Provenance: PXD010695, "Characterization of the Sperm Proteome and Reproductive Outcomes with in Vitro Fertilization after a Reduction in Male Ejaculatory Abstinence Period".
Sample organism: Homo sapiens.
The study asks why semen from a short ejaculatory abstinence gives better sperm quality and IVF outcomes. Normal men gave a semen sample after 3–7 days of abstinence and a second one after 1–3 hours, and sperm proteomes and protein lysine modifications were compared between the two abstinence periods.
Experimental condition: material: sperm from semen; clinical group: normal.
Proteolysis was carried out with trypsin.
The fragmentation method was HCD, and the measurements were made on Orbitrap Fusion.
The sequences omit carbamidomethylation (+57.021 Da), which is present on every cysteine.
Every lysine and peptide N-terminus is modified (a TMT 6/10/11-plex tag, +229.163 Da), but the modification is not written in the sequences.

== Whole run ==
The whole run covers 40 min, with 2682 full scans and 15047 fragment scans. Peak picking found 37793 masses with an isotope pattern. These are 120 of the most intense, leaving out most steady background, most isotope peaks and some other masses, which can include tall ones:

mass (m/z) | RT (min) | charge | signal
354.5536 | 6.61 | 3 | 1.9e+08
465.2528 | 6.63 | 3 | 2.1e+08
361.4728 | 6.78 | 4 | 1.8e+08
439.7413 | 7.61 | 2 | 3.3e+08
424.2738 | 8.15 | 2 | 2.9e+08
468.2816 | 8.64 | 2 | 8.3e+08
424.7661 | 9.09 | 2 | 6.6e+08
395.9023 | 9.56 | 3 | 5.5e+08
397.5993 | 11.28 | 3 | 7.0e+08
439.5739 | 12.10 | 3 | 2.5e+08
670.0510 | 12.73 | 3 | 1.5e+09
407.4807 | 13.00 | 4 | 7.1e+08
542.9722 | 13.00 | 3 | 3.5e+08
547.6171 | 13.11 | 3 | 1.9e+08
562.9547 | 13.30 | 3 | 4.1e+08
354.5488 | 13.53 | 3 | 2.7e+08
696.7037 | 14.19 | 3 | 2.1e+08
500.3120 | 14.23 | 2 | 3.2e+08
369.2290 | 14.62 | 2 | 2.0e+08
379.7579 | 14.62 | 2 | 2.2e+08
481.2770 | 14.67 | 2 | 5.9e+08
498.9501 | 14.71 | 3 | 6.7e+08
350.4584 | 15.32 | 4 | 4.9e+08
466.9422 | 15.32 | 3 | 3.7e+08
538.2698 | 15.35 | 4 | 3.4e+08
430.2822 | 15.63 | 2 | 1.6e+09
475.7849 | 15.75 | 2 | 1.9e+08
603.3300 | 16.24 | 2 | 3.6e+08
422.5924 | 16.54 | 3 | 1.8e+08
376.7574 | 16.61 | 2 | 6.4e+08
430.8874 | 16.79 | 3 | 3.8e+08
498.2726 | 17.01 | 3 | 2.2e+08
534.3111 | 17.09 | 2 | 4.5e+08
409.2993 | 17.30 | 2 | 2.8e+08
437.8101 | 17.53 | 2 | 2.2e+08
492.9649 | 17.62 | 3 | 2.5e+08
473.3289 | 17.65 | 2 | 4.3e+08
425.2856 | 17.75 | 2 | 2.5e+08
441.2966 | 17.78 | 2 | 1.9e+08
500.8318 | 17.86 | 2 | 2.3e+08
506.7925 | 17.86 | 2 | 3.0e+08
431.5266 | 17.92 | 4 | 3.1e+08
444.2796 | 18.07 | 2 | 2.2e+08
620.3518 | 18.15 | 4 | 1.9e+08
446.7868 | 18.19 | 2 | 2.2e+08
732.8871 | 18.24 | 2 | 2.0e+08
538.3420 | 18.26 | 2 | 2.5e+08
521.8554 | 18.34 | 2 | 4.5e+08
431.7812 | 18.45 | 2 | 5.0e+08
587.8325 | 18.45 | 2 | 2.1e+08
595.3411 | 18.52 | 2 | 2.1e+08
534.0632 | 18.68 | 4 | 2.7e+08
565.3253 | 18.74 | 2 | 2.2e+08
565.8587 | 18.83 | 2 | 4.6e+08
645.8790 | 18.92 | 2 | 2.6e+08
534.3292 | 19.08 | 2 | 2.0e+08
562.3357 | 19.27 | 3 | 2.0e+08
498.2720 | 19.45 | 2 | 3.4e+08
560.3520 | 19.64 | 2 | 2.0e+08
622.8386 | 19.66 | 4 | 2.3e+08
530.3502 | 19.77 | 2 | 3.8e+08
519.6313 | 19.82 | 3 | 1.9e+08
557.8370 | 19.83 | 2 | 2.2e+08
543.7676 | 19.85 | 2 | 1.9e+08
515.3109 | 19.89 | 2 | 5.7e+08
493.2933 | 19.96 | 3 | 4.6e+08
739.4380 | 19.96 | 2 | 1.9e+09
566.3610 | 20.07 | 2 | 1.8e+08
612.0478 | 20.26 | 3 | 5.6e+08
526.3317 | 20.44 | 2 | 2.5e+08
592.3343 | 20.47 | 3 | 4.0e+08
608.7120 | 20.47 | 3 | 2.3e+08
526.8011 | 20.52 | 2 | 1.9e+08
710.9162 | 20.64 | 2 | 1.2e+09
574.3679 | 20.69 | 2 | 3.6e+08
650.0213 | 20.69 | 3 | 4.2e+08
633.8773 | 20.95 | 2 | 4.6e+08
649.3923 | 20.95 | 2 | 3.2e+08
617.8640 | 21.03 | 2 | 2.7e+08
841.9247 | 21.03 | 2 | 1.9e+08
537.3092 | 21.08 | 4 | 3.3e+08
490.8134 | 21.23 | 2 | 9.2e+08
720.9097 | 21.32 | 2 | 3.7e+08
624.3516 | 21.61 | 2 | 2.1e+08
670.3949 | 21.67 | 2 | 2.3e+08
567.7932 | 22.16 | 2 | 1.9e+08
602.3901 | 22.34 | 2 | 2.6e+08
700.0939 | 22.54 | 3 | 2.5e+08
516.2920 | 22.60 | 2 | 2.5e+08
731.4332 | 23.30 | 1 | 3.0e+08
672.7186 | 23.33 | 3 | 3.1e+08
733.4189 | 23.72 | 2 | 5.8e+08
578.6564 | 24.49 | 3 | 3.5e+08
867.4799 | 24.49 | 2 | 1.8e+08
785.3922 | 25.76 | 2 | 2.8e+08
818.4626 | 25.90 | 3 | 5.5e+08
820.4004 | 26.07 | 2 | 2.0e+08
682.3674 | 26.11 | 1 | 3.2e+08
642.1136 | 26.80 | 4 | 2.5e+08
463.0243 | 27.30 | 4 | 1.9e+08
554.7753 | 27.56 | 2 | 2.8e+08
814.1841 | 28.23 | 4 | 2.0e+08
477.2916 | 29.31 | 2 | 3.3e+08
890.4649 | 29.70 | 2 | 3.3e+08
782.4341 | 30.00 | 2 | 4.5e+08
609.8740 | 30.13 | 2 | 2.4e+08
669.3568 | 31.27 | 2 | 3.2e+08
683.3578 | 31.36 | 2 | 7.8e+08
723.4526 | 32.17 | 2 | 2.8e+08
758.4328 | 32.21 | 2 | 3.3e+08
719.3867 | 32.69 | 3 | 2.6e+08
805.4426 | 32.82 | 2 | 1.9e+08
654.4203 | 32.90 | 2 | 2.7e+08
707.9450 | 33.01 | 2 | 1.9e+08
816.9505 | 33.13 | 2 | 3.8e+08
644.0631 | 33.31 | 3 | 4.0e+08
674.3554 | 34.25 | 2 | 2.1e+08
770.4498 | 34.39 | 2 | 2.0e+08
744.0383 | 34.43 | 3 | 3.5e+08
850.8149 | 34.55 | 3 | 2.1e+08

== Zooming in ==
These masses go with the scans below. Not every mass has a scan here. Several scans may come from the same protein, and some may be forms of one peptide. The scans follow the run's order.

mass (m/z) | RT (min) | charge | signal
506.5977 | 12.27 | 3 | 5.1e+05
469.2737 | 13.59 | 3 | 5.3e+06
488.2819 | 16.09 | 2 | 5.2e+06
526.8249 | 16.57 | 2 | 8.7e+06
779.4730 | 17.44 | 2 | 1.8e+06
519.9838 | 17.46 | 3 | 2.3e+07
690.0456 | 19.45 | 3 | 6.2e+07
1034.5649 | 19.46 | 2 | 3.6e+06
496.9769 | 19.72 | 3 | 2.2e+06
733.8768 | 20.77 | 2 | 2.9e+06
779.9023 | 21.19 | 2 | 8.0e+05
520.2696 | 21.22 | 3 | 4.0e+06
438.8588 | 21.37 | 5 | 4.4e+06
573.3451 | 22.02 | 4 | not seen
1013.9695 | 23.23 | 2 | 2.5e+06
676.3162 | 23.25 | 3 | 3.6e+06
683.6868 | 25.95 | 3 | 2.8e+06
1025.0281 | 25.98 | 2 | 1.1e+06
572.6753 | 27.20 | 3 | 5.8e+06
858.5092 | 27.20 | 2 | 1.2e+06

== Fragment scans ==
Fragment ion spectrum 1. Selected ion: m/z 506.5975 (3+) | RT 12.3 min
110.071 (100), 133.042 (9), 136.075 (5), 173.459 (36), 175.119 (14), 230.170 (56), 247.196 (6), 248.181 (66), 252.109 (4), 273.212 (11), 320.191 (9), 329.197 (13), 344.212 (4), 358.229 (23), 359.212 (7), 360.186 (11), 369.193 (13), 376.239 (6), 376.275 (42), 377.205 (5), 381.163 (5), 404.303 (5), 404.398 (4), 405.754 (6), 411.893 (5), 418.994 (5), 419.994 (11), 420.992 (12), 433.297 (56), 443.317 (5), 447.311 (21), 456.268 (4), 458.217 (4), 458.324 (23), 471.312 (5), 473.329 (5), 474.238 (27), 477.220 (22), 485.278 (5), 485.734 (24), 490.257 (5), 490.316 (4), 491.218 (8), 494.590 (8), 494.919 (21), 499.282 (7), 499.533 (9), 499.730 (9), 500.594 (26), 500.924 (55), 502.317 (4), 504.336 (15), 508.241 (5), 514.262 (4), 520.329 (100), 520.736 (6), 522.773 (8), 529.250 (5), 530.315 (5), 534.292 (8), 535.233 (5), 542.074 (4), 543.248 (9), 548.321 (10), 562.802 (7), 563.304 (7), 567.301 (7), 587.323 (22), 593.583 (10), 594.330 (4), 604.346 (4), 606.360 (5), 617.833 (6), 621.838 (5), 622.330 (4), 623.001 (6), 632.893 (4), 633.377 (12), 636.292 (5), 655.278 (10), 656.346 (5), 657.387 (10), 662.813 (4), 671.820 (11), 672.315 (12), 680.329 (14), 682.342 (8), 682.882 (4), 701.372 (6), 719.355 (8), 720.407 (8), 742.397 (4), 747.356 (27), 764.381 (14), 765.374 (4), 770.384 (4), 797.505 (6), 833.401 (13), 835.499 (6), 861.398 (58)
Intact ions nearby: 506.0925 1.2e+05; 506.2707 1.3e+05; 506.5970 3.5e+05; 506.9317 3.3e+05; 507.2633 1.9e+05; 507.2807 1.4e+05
Peaks accounted for: 376.28 = y1 +K, 433.30 = y2 +G, 520.33 = y3 +S, 657.39 = y4 +H, 329.20 = y4^2, 522.77 = y7^2 +LCN, 359.21 = b1 +E, 474.24 = b2 +D, 587.32 = b3 +L, 747.36 = b4 +C, 861.40 = b5 +N, 499.73 = b6^2 +H, 543.25 = b7^2 +S, 502.32 = y3-H2O, 320.19 = y4-H2O^2, 514.26 = y7-NH3^2, 491.22 = b6-NH3^2, 719.36 = a4, 833.40 = a5, 500.59 = precursor-H2O^3, 500.92 = precursor-NH3^3, 252.11 = int. NH, 110.07 = Imm-H, 133.04 = Imm-C(cam), 230.17 = cleaved tag
Peptide call: EDLCNHSGK (very high)

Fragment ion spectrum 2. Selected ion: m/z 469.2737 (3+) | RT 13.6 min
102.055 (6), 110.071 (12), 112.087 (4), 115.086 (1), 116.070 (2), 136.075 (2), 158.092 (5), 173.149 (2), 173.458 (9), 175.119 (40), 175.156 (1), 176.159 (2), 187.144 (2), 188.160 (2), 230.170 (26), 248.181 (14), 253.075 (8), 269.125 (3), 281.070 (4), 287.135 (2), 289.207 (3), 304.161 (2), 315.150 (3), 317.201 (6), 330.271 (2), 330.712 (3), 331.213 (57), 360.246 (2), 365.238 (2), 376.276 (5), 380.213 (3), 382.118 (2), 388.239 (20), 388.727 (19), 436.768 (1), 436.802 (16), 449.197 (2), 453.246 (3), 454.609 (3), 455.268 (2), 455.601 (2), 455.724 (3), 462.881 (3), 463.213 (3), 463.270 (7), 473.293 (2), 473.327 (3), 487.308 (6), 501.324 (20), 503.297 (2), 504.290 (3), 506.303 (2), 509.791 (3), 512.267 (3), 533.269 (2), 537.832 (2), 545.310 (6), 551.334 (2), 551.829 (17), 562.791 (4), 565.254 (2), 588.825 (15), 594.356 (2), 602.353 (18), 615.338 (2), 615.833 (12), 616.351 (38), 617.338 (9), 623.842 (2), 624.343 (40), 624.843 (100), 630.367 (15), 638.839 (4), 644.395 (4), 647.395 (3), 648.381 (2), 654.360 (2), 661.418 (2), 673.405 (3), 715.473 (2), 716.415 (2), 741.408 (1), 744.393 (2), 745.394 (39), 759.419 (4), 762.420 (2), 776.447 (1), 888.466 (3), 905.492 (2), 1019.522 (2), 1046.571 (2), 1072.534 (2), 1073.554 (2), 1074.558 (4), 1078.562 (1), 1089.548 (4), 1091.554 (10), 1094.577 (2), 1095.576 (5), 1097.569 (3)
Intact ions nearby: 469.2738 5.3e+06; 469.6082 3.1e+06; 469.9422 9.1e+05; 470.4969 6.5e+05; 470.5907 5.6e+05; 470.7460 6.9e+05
Peaks accounted for: 175.12 = y1 +R, 304.16 = y2 +E, 661.42 = y3 +K, 331.21 = y3^2, 776.45 = y4 +D, 388.73 = y4^2, 905.49 = y5 +E, 453.25 = y5^2, 509.79 = y6^2 +L, 545.31 = y7^2 +A, 317.20 = b1 +S, 388.24 = b2 +A, 501.32 = b3 +L, 630.37 = b4 +E, 745.39 = b5 +D, 551.83 = b6^2 +K, 616.35 = b7^2 +E, 158.09 = y1-NH3, 287.14 = y2-NH3, 644.40 = y3-NH3, 759.42 = y4-NH3, 380.21 = y4-NH3^2, 888.47 = y5-NH3, 289.21 = a1, 360.25 = a2, 473.33 = a3, 463.27 = precursor-H2O^3, 473.29 = int. DK, 487.31 = int. KE, 102.06 = Imm-E, 112.09 = Imm-R-NH3, 230.17 = cleaved tag
Peptide call: SALEDKER (very high)

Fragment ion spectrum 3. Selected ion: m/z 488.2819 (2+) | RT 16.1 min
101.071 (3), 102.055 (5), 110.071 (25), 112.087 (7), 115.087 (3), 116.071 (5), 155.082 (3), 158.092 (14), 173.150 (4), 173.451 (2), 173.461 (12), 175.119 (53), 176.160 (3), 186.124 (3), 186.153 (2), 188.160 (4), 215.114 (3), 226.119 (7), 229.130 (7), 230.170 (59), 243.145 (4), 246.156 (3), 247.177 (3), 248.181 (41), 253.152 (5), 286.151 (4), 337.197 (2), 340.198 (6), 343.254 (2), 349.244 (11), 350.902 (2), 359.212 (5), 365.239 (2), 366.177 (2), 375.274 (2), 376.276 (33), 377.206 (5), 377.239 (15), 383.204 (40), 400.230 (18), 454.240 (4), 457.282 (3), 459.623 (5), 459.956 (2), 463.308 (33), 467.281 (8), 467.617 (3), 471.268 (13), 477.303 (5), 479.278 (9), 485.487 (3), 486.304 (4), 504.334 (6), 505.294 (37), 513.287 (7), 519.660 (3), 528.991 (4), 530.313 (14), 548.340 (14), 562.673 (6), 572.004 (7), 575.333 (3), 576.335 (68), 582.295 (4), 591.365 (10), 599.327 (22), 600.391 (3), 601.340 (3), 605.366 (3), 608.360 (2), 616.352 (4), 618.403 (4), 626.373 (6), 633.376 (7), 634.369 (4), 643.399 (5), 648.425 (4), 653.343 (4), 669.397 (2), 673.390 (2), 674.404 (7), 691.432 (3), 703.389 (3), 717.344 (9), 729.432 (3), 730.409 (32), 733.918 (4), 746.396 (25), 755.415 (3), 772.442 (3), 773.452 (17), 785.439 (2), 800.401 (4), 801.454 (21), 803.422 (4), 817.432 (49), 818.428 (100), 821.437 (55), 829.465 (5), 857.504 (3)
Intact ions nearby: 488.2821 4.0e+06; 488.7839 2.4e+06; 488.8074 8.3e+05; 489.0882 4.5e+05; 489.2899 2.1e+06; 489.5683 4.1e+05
Peaks accounted for: 175.12 = y1 +R, 246.16 = y2 +A, 400.23 = y4 +PG, 471.27 = y5 +A, 599.33 = y6 +Q, 377.24 = b1 +F, 505.29 = b2 +Q, 576.34 = b3 +A, 673.39 = b4 +P, 730.41 = b5 +G, 801.45 = b6 +A, 158.09 = y1-NH3, 229.13 = y2-NH3, 286.15 = y3-NH3, 383.20 = y4-NH3, 454.24 = y5-NH3, 582.30 = y6-NH3, 349.24 = a1, 477.30 = a2, 548.34 = a3, 773.45 = a6, 479.28 = precursor-H2O^2, 226.12 = int. APG, 101.07 = Imm-Q, 112.09 = Imm-R-NH3, 230.17 = cleaved tag
Peptide call: FQAPGAR (very high)

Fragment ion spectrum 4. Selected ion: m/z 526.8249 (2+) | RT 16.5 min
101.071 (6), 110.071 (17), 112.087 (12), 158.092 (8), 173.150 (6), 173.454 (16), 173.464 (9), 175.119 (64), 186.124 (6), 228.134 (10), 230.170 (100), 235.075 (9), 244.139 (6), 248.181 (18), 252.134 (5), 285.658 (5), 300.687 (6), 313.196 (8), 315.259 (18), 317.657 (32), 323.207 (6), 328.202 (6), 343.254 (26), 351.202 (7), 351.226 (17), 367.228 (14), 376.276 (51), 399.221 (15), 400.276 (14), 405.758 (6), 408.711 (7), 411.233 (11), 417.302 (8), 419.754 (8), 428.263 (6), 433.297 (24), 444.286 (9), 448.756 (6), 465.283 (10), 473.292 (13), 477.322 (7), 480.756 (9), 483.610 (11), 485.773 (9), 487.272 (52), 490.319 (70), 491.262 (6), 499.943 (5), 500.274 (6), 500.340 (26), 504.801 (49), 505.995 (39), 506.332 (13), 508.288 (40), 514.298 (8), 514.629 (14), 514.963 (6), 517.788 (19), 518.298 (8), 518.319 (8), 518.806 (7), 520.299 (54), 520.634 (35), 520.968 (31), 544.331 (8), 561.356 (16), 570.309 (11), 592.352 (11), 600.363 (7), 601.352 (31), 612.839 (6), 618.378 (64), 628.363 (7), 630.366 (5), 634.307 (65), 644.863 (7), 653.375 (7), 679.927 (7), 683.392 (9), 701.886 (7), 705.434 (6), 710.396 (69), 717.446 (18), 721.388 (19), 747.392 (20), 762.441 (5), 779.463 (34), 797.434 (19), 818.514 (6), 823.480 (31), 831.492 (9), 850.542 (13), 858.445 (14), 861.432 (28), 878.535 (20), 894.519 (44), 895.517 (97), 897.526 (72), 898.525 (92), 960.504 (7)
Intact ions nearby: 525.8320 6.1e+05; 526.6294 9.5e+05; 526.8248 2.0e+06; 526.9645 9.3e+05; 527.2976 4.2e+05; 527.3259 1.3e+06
Peaks accounted for: 175.12 = y1 +R, 428.26 = y4 +PGV, 653.38 = y6 +QP, 710.40 = y7 +G, 343.25 = b1 +L, 400.28 = b2 +G, 779.46 = b6, 878.54 = b7 +V, 158.09 = y1-NH3, 313.20 = y3-H2O, 411.23 = y4-NH3, 508.29 = y5-NH3, 762.44 = b6-NH3, 315.26 = a1, 500.34 = a3, 850.54 = a7, 101.07 = Imm-Q, 112.09 = Imm-R-NH3, 230.17 = cleaved tag
Peptide call: LGQPPGVR (high)

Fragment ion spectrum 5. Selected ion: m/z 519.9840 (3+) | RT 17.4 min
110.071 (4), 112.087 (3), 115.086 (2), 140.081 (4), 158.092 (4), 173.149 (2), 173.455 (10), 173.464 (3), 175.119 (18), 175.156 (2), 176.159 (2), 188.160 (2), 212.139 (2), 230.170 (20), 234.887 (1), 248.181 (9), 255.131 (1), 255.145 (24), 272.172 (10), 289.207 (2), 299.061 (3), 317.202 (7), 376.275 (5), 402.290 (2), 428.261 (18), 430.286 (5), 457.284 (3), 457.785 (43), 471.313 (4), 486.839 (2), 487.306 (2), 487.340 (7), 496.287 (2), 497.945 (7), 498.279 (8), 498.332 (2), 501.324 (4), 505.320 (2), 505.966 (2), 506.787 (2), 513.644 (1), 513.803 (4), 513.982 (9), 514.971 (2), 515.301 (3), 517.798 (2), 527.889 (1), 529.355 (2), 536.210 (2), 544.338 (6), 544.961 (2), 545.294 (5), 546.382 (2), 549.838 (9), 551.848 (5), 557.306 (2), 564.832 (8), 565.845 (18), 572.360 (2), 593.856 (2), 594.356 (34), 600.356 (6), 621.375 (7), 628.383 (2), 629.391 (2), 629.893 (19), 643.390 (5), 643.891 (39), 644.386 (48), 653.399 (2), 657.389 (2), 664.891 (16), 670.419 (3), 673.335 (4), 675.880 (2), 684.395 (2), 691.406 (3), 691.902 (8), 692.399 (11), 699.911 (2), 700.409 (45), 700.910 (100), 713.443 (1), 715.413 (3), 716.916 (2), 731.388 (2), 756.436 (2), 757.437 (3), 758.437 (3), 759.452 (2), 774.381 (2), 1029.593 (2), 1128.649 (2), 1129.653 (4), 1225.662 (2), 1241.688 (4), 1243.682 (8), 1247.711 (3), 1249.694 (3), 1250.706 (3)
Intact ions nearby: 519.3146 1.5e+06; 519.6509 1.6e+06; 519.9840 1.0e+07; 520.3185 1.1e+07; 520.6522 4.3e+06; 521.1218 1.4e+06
Peaks accounted for: 175.12 = y1 +R, 272.17 = y2 +P, 428.26 = y4 +GV, 557.31 = y5 +E, 457.79 = y6^2 +K, 1029.59 = y7 +D, 515.30 = y7^2, 1128.65 = y8 +V, 564.83 = y8^2, 621.38 = y9^2 +I, 317.20 = b1 +S, 430.29 = b2 +I, 529.36 = b3 +V, 644.39 = b4 +D, 501.32 = b5^2 +K, 565.85 = b6^2 +E, 594.36 = b7^2 +G, 643.89 = b8^2 +V, 158.09 = y1-NH3, 255.15 = y2-NH3, 506.79 = y7-NH3^2, 289.21 = a1, 402.29 = a2, 513.98 = precursor-H2O^3, 487.31 = int. KE, 572.36 = int. VDK, 112.09 = Imm-R-NH3, 230.17 = cleaved tag
Peptide call: SIVDKEGVPR (very high)

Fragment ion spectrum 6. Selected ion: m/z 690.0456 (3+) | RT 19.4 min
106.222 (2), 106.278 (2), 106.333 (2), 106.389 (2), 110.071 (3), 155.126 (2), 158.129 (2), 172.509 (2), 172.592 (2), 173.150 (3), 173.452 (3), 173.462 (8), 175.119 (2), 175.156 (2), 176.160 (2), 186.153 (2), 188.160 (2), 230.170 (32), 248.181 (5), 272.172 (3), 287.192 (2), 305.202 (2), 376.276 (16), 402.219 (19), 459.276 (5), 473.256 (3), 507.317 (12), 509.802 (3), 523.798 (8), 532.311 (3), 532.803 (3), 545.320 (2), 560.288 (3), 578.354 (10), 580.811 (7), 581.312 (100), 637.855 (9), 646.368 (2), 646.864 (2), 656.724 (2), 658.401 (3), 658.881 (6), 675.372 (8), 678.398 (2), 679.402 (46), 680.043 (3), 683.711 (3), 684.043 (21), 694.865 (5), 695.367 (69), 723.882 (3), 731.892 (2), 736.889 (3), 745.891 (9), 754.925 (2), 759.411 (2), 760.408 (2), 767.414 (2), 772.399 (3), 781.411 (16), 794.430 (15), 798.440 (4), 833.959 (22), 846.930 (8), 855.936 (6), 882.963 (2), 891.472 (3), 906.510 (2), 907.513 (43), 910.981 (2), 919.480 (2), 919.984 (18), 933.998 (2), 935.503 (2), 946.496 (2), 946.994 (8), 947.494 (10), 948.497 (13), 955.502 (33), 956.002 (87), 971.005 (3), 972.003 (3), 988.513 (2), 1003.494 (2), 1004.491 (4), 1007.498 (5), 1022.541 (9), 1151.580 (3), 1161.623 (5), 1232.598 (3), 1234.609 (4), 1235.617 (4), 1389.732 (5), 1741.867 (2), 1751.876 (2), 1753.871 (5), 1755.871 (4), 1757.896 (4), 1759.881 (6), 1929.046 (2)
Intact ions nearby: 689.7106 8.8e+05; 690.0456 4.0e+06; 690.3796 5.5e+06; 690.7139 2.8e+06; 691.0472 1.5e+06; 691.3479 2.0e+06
Peaks accounted for: 376.28 = y1 +K, 507.32 = y2 +M, 578.35 = y3 +A, 679.40 = y4 +T, 794.43 = y5 +D, 907.51 = y6 +I, 1022.54 = y7 +D, 1151.58 = y8 +E, 754.93 = y9^2 +K, 798.44 = y10^2 +S, 833.96 = y11^2 +A, 891.47 = y12^2 +D, 287.19 = b1 +G, 402.22 = b2 +D, 473.26 = b3 +A, 560.29 = b4 +S, 459.28 = b5^2 +K, 523.80 = b6^2 +E, 1161.62 = b7 +D, 581.31 = b7^2, 637.86 = b8^2 +I, 1389.73 = b9 +D, 695.37 = b9^2, 745.89 = b10^2 +T, 781.41 = b11^2 +A, 846.93 = b12^2 +M, 882.96 = y12-NH3^2, 736.89 = b10-H2O^2, 772.40 = b11-H2O^2, 684.04 = precursor-H2O^3, 230.17 = cleaved tag
Peptide call: GDASKEDIDTAMK (very high)

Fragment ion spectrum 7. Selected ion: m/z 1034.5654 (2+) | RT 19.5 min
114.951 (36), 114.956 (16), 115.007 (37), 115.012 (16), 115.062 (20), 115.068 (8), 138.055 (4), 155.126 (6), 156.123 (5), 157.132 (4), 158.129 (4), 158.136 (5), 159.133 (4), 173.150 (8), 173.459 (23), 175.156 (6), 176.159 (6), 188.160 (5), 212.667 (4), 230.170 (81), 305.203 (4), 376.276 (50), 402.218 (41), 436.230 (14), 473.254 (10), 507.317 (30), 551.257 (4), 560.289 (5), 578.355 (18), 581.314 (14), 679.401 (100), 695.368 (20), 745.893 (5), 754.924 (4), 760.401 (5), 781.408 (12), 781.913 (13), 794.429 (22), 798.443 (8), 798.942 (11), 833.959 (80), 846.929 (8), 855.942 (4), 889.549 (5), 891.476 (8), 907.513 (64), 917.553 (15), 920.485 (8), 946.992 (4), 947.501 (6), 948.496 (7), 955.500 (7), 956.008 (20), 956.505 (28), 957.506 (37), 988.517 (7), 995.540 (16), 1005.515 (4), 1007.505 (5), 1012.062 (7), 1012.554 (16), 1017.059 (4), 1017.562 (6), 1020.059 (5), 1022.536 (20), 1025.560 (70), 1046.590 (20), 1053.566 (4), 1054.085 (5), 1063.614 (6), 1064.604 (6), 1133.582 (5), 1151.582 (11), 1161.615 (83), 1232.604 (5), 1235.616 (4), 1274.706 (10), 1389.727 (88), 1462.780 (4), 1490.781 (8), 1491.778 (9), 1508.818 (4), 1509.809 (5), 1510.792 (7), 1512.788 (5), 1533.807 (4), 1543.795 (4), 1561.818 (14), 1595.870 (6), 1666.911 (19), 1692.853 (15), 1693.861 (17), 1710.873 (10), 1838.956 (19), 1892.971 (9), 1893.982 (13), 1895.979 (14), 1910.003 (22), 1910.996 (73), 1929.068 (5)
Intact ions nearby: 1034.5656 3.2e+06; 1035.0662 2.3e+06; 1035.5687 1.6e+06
Same neutral mass as scan 6, in a different charge state and at about the same time. Recurring here: scan 6's y5, y6, y7, y8, y9^2, y10^2, y11^2 and y12^2.
Peaks accounted for: 376.28 = y1 +K, 507.32 = y2 +M, 578.36 = y3 +A, 679.40 = y4 +T, 794.43 = y5 +D, 907.51 = y6 +I, 1022.54 = y7 +D, 1151.58 = y8 +E, 754.92 = y9^2 +K, 1595.87 = y10 +S, 798.44 = y10^2, 1666.91 = y11 +A, 833.96 = y11^2, 891.48 = y12^2 +D, 402.22 = b2 +GD, 473.25 = b3 +A, 560.29 = b4 +S, 917.55 = b5 +K, 1046.59 = b6 +E, 1161.62 = b7 +D, 581.31 = b7^2, 1274.71 = b8 +I, 1389.73 = b9 +D, 695.37 = b9^2, 1490.78 = b10 +T, 745.89 = b10^2, 1561.82 = b11 +A, 781.41 = b11^2, 1692.85 = b12 +M, 846.93 = b12^2, 1005.52 = y7-NH3, 1133.58 = y8-H2O, 1543.80 = b11-H2O, 889.55 = a5, 1462.78 = a10, 1025.56 = precursor-H2O^2, 230.17 = cleaved tag, 781.91 = b11^2 iso1, 798.94 = y10^2 iso1, 1491.78 = b10 iso1, 1693.86 = b12 iso1
Peptide call: GDASKEDIDTAMK (very high)

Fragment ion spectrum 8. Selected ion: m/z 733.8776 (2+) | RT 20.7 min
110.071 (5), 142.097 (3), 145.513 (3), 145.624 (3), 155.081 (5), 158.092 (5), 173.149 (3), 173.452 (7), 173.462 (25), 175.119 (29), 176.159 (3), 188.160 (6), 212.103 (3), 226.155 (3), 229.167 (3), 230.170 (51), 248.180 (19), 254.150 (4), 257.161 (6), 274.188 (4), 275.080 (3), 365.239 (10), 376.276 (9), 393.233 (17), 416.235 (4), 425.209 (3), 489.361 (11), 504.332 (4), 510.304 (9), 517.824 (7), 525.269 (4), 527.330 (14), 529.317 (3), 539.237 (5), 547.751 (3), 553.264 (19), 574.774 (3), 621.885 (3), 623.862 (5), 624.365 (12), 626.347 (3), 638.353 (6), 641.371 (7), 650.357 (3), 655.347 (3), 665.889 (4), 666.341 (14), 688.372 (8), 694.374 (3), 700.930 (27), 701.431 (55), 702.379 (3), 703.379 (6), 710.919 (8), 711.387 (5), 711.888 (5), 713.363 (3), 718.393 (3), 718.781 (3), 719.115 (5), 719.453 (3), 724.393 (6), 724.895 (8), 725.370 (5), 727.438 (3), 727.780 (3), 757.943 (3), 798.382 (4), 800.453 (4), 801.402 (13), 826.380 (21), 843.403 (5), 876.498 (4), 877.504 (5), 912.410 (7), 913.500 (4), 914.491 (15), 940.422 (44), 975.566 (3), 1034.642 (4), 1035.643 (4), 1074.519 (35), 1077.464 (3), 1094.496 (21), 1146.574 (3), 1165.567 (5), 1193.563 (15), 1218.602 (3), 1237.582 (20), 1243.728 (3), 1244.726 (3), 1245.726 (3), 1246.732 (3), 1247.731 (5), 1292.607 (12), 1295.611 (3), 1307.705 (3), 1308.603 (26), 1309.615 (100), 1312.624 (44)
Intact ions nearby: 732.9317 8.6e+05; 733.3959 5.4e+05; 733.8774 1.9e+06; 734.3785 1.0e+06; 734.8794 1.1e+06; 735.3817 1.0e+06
Peaks accounted for: 175.12 = y1 +R, 274.19 = y2 +V, 527.33 = y5 +PGV, 641.37 = y6 +N, 801.40 = y7 +C, 914.49 = y8 +I, 1074.52 = y9 +C, 393.23 = b1 +Y, 553.26 = b2 +C, 826.38 = b4 +IC, 940.42 = b5 +N, 1094.50 = b7 +PG, 1193.56 = b8 +V, 158.09 = y1-NH3, 257.16 = y2-NH3, 510.30 = y5-NH3, 1077.46 = b7-NH3, 365.24 = a1, 525.27 = a2, 638.35 = a3, 798.38 = a4, 1165.57 = a8, 254.15 = int. PGV, 230.17 = cleaved tag
Peptide call: YCICNPGVVR (very high)

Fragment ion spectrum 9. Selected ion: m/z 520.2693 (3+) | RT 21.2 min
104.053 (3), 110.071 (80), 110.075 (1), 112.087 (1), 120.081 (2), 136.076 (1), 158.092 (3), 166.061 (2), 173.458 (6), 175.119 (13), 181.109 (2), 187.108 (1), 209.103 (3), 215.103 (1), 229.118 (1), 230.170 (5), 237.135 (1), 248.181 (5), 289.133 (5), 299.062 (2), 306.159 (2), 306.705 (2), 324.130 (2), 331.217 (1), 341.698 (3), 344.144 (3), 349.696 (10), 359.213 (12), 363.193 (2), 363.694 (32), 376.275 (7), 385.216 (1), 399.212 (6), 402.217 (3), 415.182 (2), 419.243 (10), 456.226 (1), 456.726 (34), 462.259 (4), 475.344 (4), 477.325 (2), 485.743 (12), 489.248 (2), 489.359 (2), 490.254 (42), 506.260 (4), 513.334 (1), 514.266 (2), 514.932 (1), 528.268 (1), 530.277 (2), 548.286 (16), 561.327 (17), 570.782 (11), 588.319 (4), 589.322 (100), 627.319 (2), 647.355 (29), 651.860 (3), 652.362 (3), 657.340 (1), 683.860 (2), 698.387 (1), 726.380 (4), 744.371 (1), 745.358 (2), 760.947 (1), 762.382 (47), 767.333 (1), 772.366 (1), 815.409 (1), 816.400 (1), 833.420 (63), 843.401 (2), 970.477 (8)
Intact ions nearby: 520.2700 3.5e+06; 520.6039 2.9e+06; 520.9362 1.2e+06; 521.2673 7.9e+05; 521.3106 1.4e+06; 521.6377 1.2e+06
Peaks accounted for: 175.12 = y1 +R, 306.16 = y2 +M, 419.24 = y3 +L, 548.29 = y4 +E, 647.36 = y5 +V, 762.38 = y6 +D, 833.42 = y7 +A, 970.48 = y8 +H, 485.74 = y8^2, 359.21 = b1 +E, 490.25 = b2 +M, 589.32 = b3 +V, 726.38 = b4 +H, 363.69 = b4^2, 399.21 = b5^2 +A, 456.73 = b6^2 +D, 506.26 = b7^2 +V, 570.78 = b8^2 +E, 627.32 = b9^2 +L, 158.09 = y1-NH3, 289.13 = y2-NH3, 402.22 = y3-NH3, 530.28 = y4-H2O, 744.37 = y6-H2O, 745.36 = y6-NH3, 815.41 = y7-H2O, 331.22 = a1, 462.26 = a2, 561.33 = a3, 698.39 = a4, 514.27 = precursor-H2O^3, 181.11 = int. HA-CO, 187.11 = int. DV-CO, 209.10 = int. HA, 215.10 = int. DV, 229.12 = int. VE, 237.14 = int. VH, 324.13 = int. HAD, 344.14 = int. DVE, 415.18 = int. ADVE, 104.05 = Imm-M, 110.07 = Imm-H, 112.09 = Imm-R-NH3, 230.17 = cleaved tag
Peptide call: EMVHADVELMR (very high)

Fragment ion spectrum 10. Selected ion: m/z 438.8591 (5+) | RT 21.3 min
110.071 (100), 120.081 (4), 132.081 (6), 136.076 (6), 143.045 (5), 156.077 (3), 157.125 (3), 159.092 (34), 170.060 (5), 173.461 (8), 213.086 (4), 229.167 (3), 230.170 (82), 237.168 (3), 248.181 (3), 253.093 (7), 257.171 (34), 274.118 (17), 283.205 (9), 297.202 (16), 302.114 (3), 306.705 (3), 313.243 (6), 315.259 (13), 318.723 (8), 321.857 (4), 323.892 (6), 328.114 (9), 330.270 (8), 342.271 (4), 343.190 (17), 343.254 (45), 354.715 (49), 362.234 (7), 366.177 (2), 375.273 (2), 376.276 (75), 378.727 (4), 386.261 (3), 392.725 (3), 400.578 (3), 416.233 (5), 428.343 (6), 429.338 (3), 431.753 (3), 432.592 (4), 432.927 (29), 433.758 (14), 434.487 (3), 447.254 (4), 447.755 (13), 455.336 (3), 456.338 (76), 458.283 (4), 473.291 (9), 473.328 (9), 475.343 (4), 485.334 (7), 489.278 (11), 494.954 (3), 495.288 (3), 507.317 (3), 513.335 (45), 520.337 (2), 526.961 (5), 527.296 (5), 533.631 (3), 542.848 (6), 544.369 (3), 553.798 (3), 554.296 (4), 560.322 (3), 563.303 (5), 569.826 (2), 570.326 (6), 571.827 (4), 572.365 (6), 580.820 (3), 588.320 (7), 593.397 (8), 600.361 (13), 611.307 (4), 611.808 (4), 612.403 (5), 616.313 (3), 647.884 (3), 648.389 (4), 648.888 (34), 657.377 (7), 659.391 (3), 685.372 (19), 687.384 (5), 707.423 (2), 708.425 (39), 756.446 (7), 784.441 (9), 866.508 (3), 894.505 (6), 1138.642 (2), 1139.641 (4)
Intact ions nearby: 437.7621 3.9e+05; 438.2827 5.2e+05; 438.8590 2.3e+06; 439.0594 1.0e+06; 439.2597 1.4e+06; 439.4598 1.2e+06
Peaks accounted for: 376.28 = y1 +K, 513.34 = y2 +H, 257.17 = y2^2, 612.40 = y3 +V, 306.71 = y3^2, 485.33 = y4^2 +K, 323.89 = y4^3, 542.85 = y5^2 +D, 362.23 = y5^3, 600.36 = y6^2 +D, 400.58 = y6^3, 648.89 = y7^2 +P, 432.93 = y7^3, 494.95 = y8^3 +W, 343.25 = b1 +I, 456.34 = b2 +L, 593.40 = b3 +H, 297.20 = b3^2, 708.43 = b4 +D, 354.72 = b4^2, 894.51 = b5 +W, 447.76 = b5^2, 553.80 = b7^2 +PD, 611.31 = b8^2 +D, 526.96 = b9^3 +K, 315.26 = a1, 428.34 = a2, 866.51 = a5, 213.09 = int. PD, 253.09 = int. HD, 274.12 = int. DW-CO, 302.11 = int. DW, 328.11 = int. PDD, 366.18 = int. LHD, 473.29 = int. DK, 588.32 = int. DDK, 685.37 = int. PDDK, 687.38 = int. DDKV, 784.44 = int. PDDKV, 110.07 = Imm-H, 159.09 = Imm-W, 230.17 = cleaved tag, 495.29 = y8^3 iso1, 527.30 = b9^3 iso1, 554.30 = b7^2 iso1, 611.81 = b8^2 iso1
Peptide call: ILHDWPDDKVHK (very high)

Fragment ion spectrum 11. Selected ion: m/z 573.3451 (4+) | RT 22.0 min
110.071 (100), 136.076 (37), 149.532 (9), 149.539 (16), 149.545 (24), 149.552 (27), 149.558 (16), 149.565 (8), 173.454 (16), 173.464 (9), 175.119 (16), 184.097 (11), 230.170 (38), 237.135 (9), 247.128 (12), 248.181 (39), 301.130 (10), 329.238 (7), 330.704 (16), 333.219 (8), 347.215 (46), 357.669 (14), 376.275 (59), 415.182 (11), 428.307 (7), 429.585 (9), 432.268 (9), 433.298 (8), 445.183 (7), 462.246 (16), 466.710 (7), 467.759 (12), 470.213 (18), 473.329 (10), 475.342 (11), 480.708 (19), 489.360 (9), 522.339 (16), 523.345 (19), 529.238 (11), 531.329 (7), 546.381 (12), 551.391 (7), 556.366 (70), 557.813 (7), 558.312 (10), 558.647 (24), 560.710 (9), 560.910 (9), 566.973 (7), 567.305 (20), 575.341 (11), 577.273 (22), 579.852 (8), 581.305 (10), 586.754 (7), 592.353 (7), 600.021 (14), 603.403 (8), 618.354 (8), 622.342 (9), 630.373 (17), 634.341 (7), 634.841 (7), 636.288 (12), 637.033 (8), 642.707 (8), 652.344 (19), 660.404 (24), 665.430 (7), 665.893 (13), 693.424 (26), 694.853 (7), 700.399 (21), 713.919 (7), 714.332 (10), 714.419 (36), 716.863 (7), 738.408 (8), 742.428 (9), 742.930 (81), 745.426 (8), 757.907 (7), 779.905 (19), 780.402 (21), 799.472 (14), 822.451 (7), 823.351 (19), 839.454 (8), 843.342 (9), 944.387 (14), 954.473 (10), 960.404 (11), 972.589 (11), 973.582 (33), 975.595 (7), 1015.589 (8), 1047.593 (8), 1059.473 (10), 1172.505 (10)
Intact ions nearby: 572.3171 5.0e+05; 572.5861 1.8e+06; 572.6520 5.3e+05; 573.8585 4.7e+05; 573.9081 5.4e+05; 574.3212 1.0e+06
Peaks accounted for: 376.28 = y1 +K, 522.34 = y4^2 +FYK, 579.85 = y5^2 +D, 630.37 = y6^2 +T, 665.89 = y7^2 +A, 714.42 = y8^2 +P, 742.93 = y9^2 +G, 799.47 = y10^2 +L, 329.24 = b1 +V, 428.31 = b2 +V, 556.37 = b3 +Q, 693.42 = b4 +H, 347.22 = b4^2, 432.27 = b6^2 +LG, 665.43 = a4, 110.07 = Imm-H, 136.08 = Imm-Y, 230.17 = cleaved tag
Peptide call: VVQHLGPATDFYKK (very high)

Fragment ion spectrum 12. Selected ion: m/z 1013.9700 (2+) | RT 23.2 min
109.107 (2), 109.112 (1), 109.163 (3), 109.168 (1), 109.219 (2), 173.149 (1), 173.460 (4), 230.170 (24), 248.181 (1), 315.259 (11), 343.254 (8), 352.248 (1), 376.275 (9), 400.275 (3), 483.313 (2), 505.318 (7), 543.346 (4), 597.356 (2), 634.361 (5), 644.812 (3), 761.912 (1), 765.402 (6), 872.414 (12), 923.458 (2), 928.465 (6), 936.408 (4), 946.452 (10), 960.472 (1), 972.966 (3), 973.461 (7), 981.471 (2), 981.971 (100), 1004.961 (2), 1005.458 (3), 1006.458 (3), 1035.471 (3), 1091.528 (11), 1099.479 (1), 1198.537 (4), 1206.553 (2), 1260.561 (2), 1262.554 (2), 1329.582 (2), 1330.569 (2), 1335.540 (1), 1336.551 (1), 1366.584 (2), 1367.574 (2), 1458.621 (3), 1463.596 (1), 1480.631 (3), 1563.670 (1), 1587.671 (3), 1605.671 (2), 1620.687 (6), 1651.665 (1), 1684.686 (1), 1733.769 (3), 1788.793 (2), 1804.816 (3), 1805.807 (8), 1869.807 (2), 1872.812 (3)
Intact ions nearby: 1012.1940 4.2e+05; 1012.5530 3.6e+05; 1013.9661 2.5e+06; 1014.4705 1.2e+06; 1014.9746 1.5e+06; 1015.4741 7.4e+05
Peaks accounted for: 376.28 = y1 +K, 505.32 = y2 +E, 634.36 = y3 +E, 765.40 = y4 +M, 928.47 = y5 +Y, 1091.53 = y6 +Y, 1206.55 = y7 +D, 1366.58 = y8 +C, 1480.63 = y9 +N, 1684.69 = y11 +GM[+15.9949], 343.25 = b1 +I, 400.28 = b2 +G, 936.41 = b6, 1099.48 = b7 +Y, 1651.67 = b11, 1463.60 = y9-NH3, 1563.67 = y10-CH4SO, 1620.69 = y11-CH4SO, 483.31 = b3-CH4SO, 597.36 = b4-CH4SO, 872.41 = b6-CH4SO, 1035.47 = b7-CH4SO, 1198.54 = b8-CH4SO, 1329.58 = b9-CH4SO, 1458.62 = b10-CH4SO, 1587.67 = b11-CH4SO, 315.26 = a1, 981.97 = precursor-CH4SO^2, 1004.96 = precursor-H2O^2, 1005.46 = precursor-NH3^2, 230.17 = cleaved tag
Peptide call: IGM[+15.9949]NCDYYMEEK (very high)

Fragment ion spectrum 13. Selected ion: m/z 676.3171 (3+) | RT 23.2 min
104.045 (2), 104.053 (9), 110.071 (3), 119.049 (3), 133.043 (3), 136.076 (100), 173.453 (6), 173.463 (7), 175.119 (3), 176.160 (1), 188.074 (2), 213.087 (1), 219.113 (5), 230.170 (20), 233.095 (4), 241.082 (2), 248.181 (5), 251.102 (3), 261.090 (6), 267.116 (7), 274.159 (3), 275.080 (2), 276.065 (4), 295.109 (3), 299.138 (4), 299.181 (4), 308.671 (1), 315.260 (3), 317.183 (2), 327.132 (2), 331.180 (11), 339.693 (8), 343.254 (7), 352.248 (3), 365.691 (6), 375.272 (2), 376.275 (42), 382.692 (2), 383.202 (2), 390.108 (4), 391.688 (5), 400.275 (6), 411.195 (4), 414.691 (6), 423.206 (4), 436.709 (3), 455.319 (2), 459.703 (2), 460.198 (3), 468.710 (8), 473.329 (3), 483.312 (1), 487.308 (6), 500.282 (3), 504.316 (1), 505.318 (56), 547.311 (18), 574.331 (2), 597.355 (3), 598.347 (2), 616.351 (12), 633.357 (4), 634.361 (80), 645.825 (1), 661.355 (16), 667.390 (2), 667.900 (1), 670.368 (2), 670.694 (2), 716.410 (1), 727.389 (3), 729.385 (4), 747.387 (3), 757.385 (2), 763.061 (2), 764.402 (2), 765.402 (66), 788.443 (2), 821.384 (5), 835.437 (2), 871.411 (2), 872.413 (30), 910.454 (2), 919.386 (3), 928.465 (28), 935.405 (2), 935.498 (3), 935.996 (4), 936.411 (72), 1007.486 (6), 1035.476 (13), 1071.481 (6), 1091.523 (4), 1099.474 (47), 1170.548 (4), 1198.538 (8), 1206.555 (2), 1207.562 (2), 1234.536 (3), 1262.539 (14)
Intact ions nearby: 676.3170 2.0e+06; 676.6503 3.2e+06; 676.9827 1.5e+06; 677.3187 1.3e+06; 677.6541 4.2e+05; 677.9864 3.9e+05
Same neutral mass as scan 12, at another charge and at about the same time. Recurring here: that scan's b7, y1, y2, y3, y4, y5, y6 and y7.
Peaks accounted for: 376.28 = y1 +K, 505.32 = y2 +E, 634.36 = y3 +E, 765.40 = y4 +M, 383.20 = y4^2, 928.47 = y5 +Y, 1091.52 = y6 +Y, 1206.56 = y7 +D, 343.25 = b1 +I, 400.28 = b2 +G, 547.31 = b3 +M[+15.9949], 661.36 = b4 +N, 821.38 = b5 +C, 936.41 = b6 +D, 1099.47 = b7 +Y, 1262.54 = b8 +Y, 487.31 = y2-H2O, 616.35 = y3-H2O, 747.39 = y4-H2O, 910.45 = y5-H2O, 483.31 = b3-CH4SO, 597.36 = b4-CH4SO, 757.39 = b5-CH4SO, 872.41 = b6-CH4SO, 919.39 = b6-NH3, 1035.48 = b7-CH4SO, 1198.54 = b8-CH4SO, 315.26 = a1, 633.36 = a4, 1071.48 = a7, 1234.54 = a8, 233.10 = int. ME-CO, 261.09 = int. ME, 267.12 = int. YM-CO, 275.08 = int. NC, 276.07 = int. CD, 295.11 = int. YM, 299.14 = int. YY-CO, 327.13 = int. YY, 390.11 = int. NCD, 104.05 = Imm-M, 133.04 = Imm-C(cam), 136.08 = Imm-Y, 230.17 = cleaved tag, 1207.56 = y7 iso1
Peptide call: IGM[+15.9949]NCDYYMEEK (very high)

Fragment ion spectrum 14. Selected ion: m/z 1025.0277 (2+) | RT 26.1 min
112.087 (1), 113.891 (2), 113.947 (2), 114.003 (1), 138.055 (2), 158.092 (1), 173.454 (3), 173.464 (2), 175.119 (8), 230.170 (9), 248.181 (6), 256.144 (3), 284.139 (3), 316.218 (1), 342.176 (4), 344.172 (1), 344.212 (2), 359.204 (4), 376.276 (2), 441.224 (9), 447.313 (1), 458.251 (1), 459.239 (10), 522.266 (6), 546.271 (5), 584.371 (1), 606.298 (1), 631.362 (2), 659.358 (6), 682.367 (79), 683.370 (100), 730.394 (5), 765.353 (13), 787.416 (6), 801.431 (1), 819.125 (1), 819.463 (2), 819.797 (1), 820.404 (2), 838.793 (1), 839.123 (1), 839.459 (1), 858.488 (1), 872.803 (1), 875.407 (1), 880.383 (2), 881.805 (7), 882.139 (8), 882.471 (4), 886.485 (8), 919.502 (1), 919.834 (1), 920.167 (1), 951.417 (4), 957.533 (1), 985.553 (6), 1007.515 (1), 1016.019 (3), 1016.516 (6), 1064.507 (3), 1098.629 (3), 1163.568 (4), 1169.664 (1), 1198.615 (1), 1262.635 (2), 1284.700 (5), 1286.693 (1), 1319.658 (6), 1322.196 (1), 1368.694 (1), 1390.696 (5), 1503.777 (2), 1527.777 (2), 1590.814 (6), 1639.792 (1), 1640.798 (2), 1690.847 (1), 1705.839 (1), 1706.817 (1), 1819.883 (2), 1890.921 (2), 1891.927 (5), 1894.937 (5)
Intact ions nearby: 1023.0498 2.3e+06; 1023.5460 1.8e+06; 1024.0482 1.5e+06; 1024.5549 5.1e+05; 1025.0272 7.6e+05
Peaks accounted for: 175.12 = y1 +R, 359.20 = y3 +PS, 522.27 = y4 +Y, 765.35 = y6 +NE, 880.38 = y7 +D, 951.42 = y8 +A, 1064.51 = y9 +I, 1163.57 = y10 +V, 1262.64 = y11 +V, 1319.66 = y12 +G, 1390.70 = y13 +A, 1503.78 = y14 +L, 1590.81 = y15 +S, 1705.84 = y16 +D, 344.21 = b1 +N, 459.24 = b2 +D, 546.27 = b3 +S, 659.36 = b4 +L, 730.39 = b5 +A, 787.42 = b6 +G, 886.49 = b7 +V, 985.55 = b8 +V, 1098.63 = b9 +I, 1169.66 = b10 +A, 1284.70 = b11 +D, 1527.78 = b13 +NE, 1690.85 = b14 +Y, 158.09 = y1-NH3, 342.18 = y3-NH3, 316.22 = a1, 631.36 = a4, 858.49 = a7, 1016.02 = precursor-H2O^2, 1016.52 = precursor-NH3^2, 112.09 = Imm-R-NH3, 230.17 = cleaved tag
Peptide call: NDSLAGVVIADNEYPSR (very high)

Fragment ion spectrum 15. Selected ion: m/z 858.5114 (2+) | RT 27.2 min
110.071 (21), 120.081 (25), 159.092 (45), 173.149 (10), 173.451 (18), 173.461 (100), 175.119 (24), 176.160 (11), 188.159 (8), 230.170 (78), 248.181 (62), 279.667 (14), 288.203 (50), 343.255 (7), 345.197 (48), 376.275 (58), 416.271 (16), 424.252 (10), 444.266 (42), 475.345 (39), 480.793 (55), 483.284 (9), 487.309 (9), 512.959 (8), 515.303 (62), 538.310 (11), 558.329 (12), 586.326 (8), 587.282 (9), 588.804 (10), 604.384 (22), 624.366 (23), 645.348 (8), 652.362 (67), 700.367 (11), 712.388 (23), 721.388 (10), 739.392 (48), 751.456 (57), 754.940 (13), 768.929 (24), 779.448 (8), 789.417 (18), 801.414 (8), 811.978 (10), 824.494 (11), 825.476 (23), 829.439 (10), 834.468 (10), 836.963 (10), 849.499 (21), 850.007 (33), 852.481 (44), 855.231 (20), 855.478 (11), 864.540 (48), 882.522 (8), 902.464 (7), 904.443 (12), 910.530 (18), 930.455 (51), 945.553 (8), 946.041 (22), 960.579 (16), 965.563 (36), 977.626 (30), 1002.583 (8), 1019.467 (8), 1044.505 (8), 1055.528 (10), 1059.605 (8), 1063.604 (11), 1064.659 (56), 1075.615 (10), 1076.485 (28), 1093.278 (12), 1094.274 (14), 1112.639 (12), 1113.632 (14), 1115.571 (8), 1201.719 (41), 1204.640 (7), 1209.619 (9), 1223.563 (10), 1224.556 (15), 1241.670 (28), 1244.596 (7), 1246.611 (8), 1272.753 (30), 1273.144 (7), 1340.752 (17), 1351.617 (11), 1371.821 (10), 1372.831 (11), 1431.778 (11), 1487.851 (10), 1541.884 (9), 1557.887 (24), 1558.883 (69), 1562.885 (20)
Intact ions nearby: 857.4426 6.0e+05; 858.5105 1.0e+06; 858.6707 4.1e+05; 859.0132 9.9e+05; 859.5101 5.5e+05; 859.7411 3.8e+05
Peaks accounted for: 376.28 = y1 +K, 475.35 = y2 +V, 604.38 = y3 +E, 751.46 = y4 +F, 864.54 = y5 +I, 977.63 = y6 +I, 1064.66 = y7 +S, 1201.72 = y8 +H, 1272.75 = y9 +A, 1371.82 = y10 +V, 345.20 = b1 +D, 444.27 = b2 +V, 515.30 = b3 +A, 652.36 = b4 +H, 739.39 = b5 +S, 852.48 = b6 +I, 965.56 = b7 +I, 483.28 = b7^2, 1112.64 = b8 +F, 1241.67 = b9 +E, 1340.75 = b10 +V, 721.39 = b5-H2O, 834.47 = b6-H2O, 416.27 = a2, 487.31 = a3, 624.37 = a4, 849.50 = precursor-H2O^2, 110.07 = Imm-H, 120.08 = Imm-F, 230.17 = cleaved tag, 850.01 = precursor-H2O^2 iso1, 1372.83 = y10 iso1
Peptide call: DVAHSIIFEVK (very high)

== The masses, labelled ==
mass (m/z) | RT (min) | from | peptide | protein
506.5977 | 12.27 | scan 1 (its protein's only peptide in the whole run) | EDLCNHSGK | RASA2 (rests on one peptide)
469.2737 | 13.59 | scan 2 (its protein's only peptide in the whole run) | SALEDKER | METAP2 (rests on one peptide)
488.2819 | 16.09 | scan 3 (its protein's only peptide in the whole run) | FQAPGAR | ALDH16A1 (rests on one peptide)
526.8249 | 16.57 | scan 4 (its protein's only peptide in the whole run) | LGQPPGVR | PPP6R1 (rests on one peptide)
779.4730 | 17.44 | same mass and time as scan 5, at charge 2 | SIVDKEGVPR | EIF3CL (or a close relative)
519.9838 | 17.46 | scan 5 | SIVDKEGVPR | EIF3CL (or a close relative)
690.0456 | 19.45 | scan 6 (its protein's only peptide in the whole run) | GDASKEDIDTAMK | HADH (rests on one peptide)
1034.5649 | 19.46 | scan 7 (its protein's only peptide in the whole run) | GDASKEDIDTAMK | HADH (rests on one peptide)
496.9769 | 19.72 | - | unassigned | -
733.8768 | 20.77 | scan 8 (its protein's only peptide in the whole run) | YCICNPGVVR | IQSEC1 (rests on one peptide)
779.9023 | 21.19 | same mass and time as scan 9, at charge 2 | EMVHADVELMR | GMDS
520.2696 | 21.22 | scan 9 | EMVHADVELMR | GMDS
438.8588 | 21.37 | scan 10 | ILHDWPDDKVHK | ASMTL
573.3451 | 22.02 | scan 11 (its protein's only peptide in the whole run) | VVQHLGPATDFYKK | SEC24B (rests on one peptide)
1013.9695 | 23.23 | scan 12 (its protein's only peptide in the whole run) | IGM[+15.9949]NCDYYMEEK | TCP11 (rests on one peptide)
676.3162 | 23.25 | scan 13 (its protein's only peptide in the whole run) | IGM[+15.9949]NCDYYMEEK | TCP11 (rests on one peptide)
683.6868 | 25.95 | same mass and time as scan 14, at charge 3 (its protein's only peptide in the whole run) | NDSLAGVVIADNEYPSR | YKT6 (rests on one peptide)
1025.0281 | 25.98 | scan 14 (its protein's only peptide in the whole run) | NDSLAGVVIADNEYPSR | YKT6 (rests on one peptide)
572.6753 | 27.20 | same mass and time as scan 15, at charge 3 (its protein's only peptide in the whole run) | DVAHSIIFEVK | ATG7 (rests on one peptide)
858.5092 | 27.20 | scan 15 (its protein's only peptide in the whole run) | DVAHSIIFEVK | ATG7 (rests on one peptide)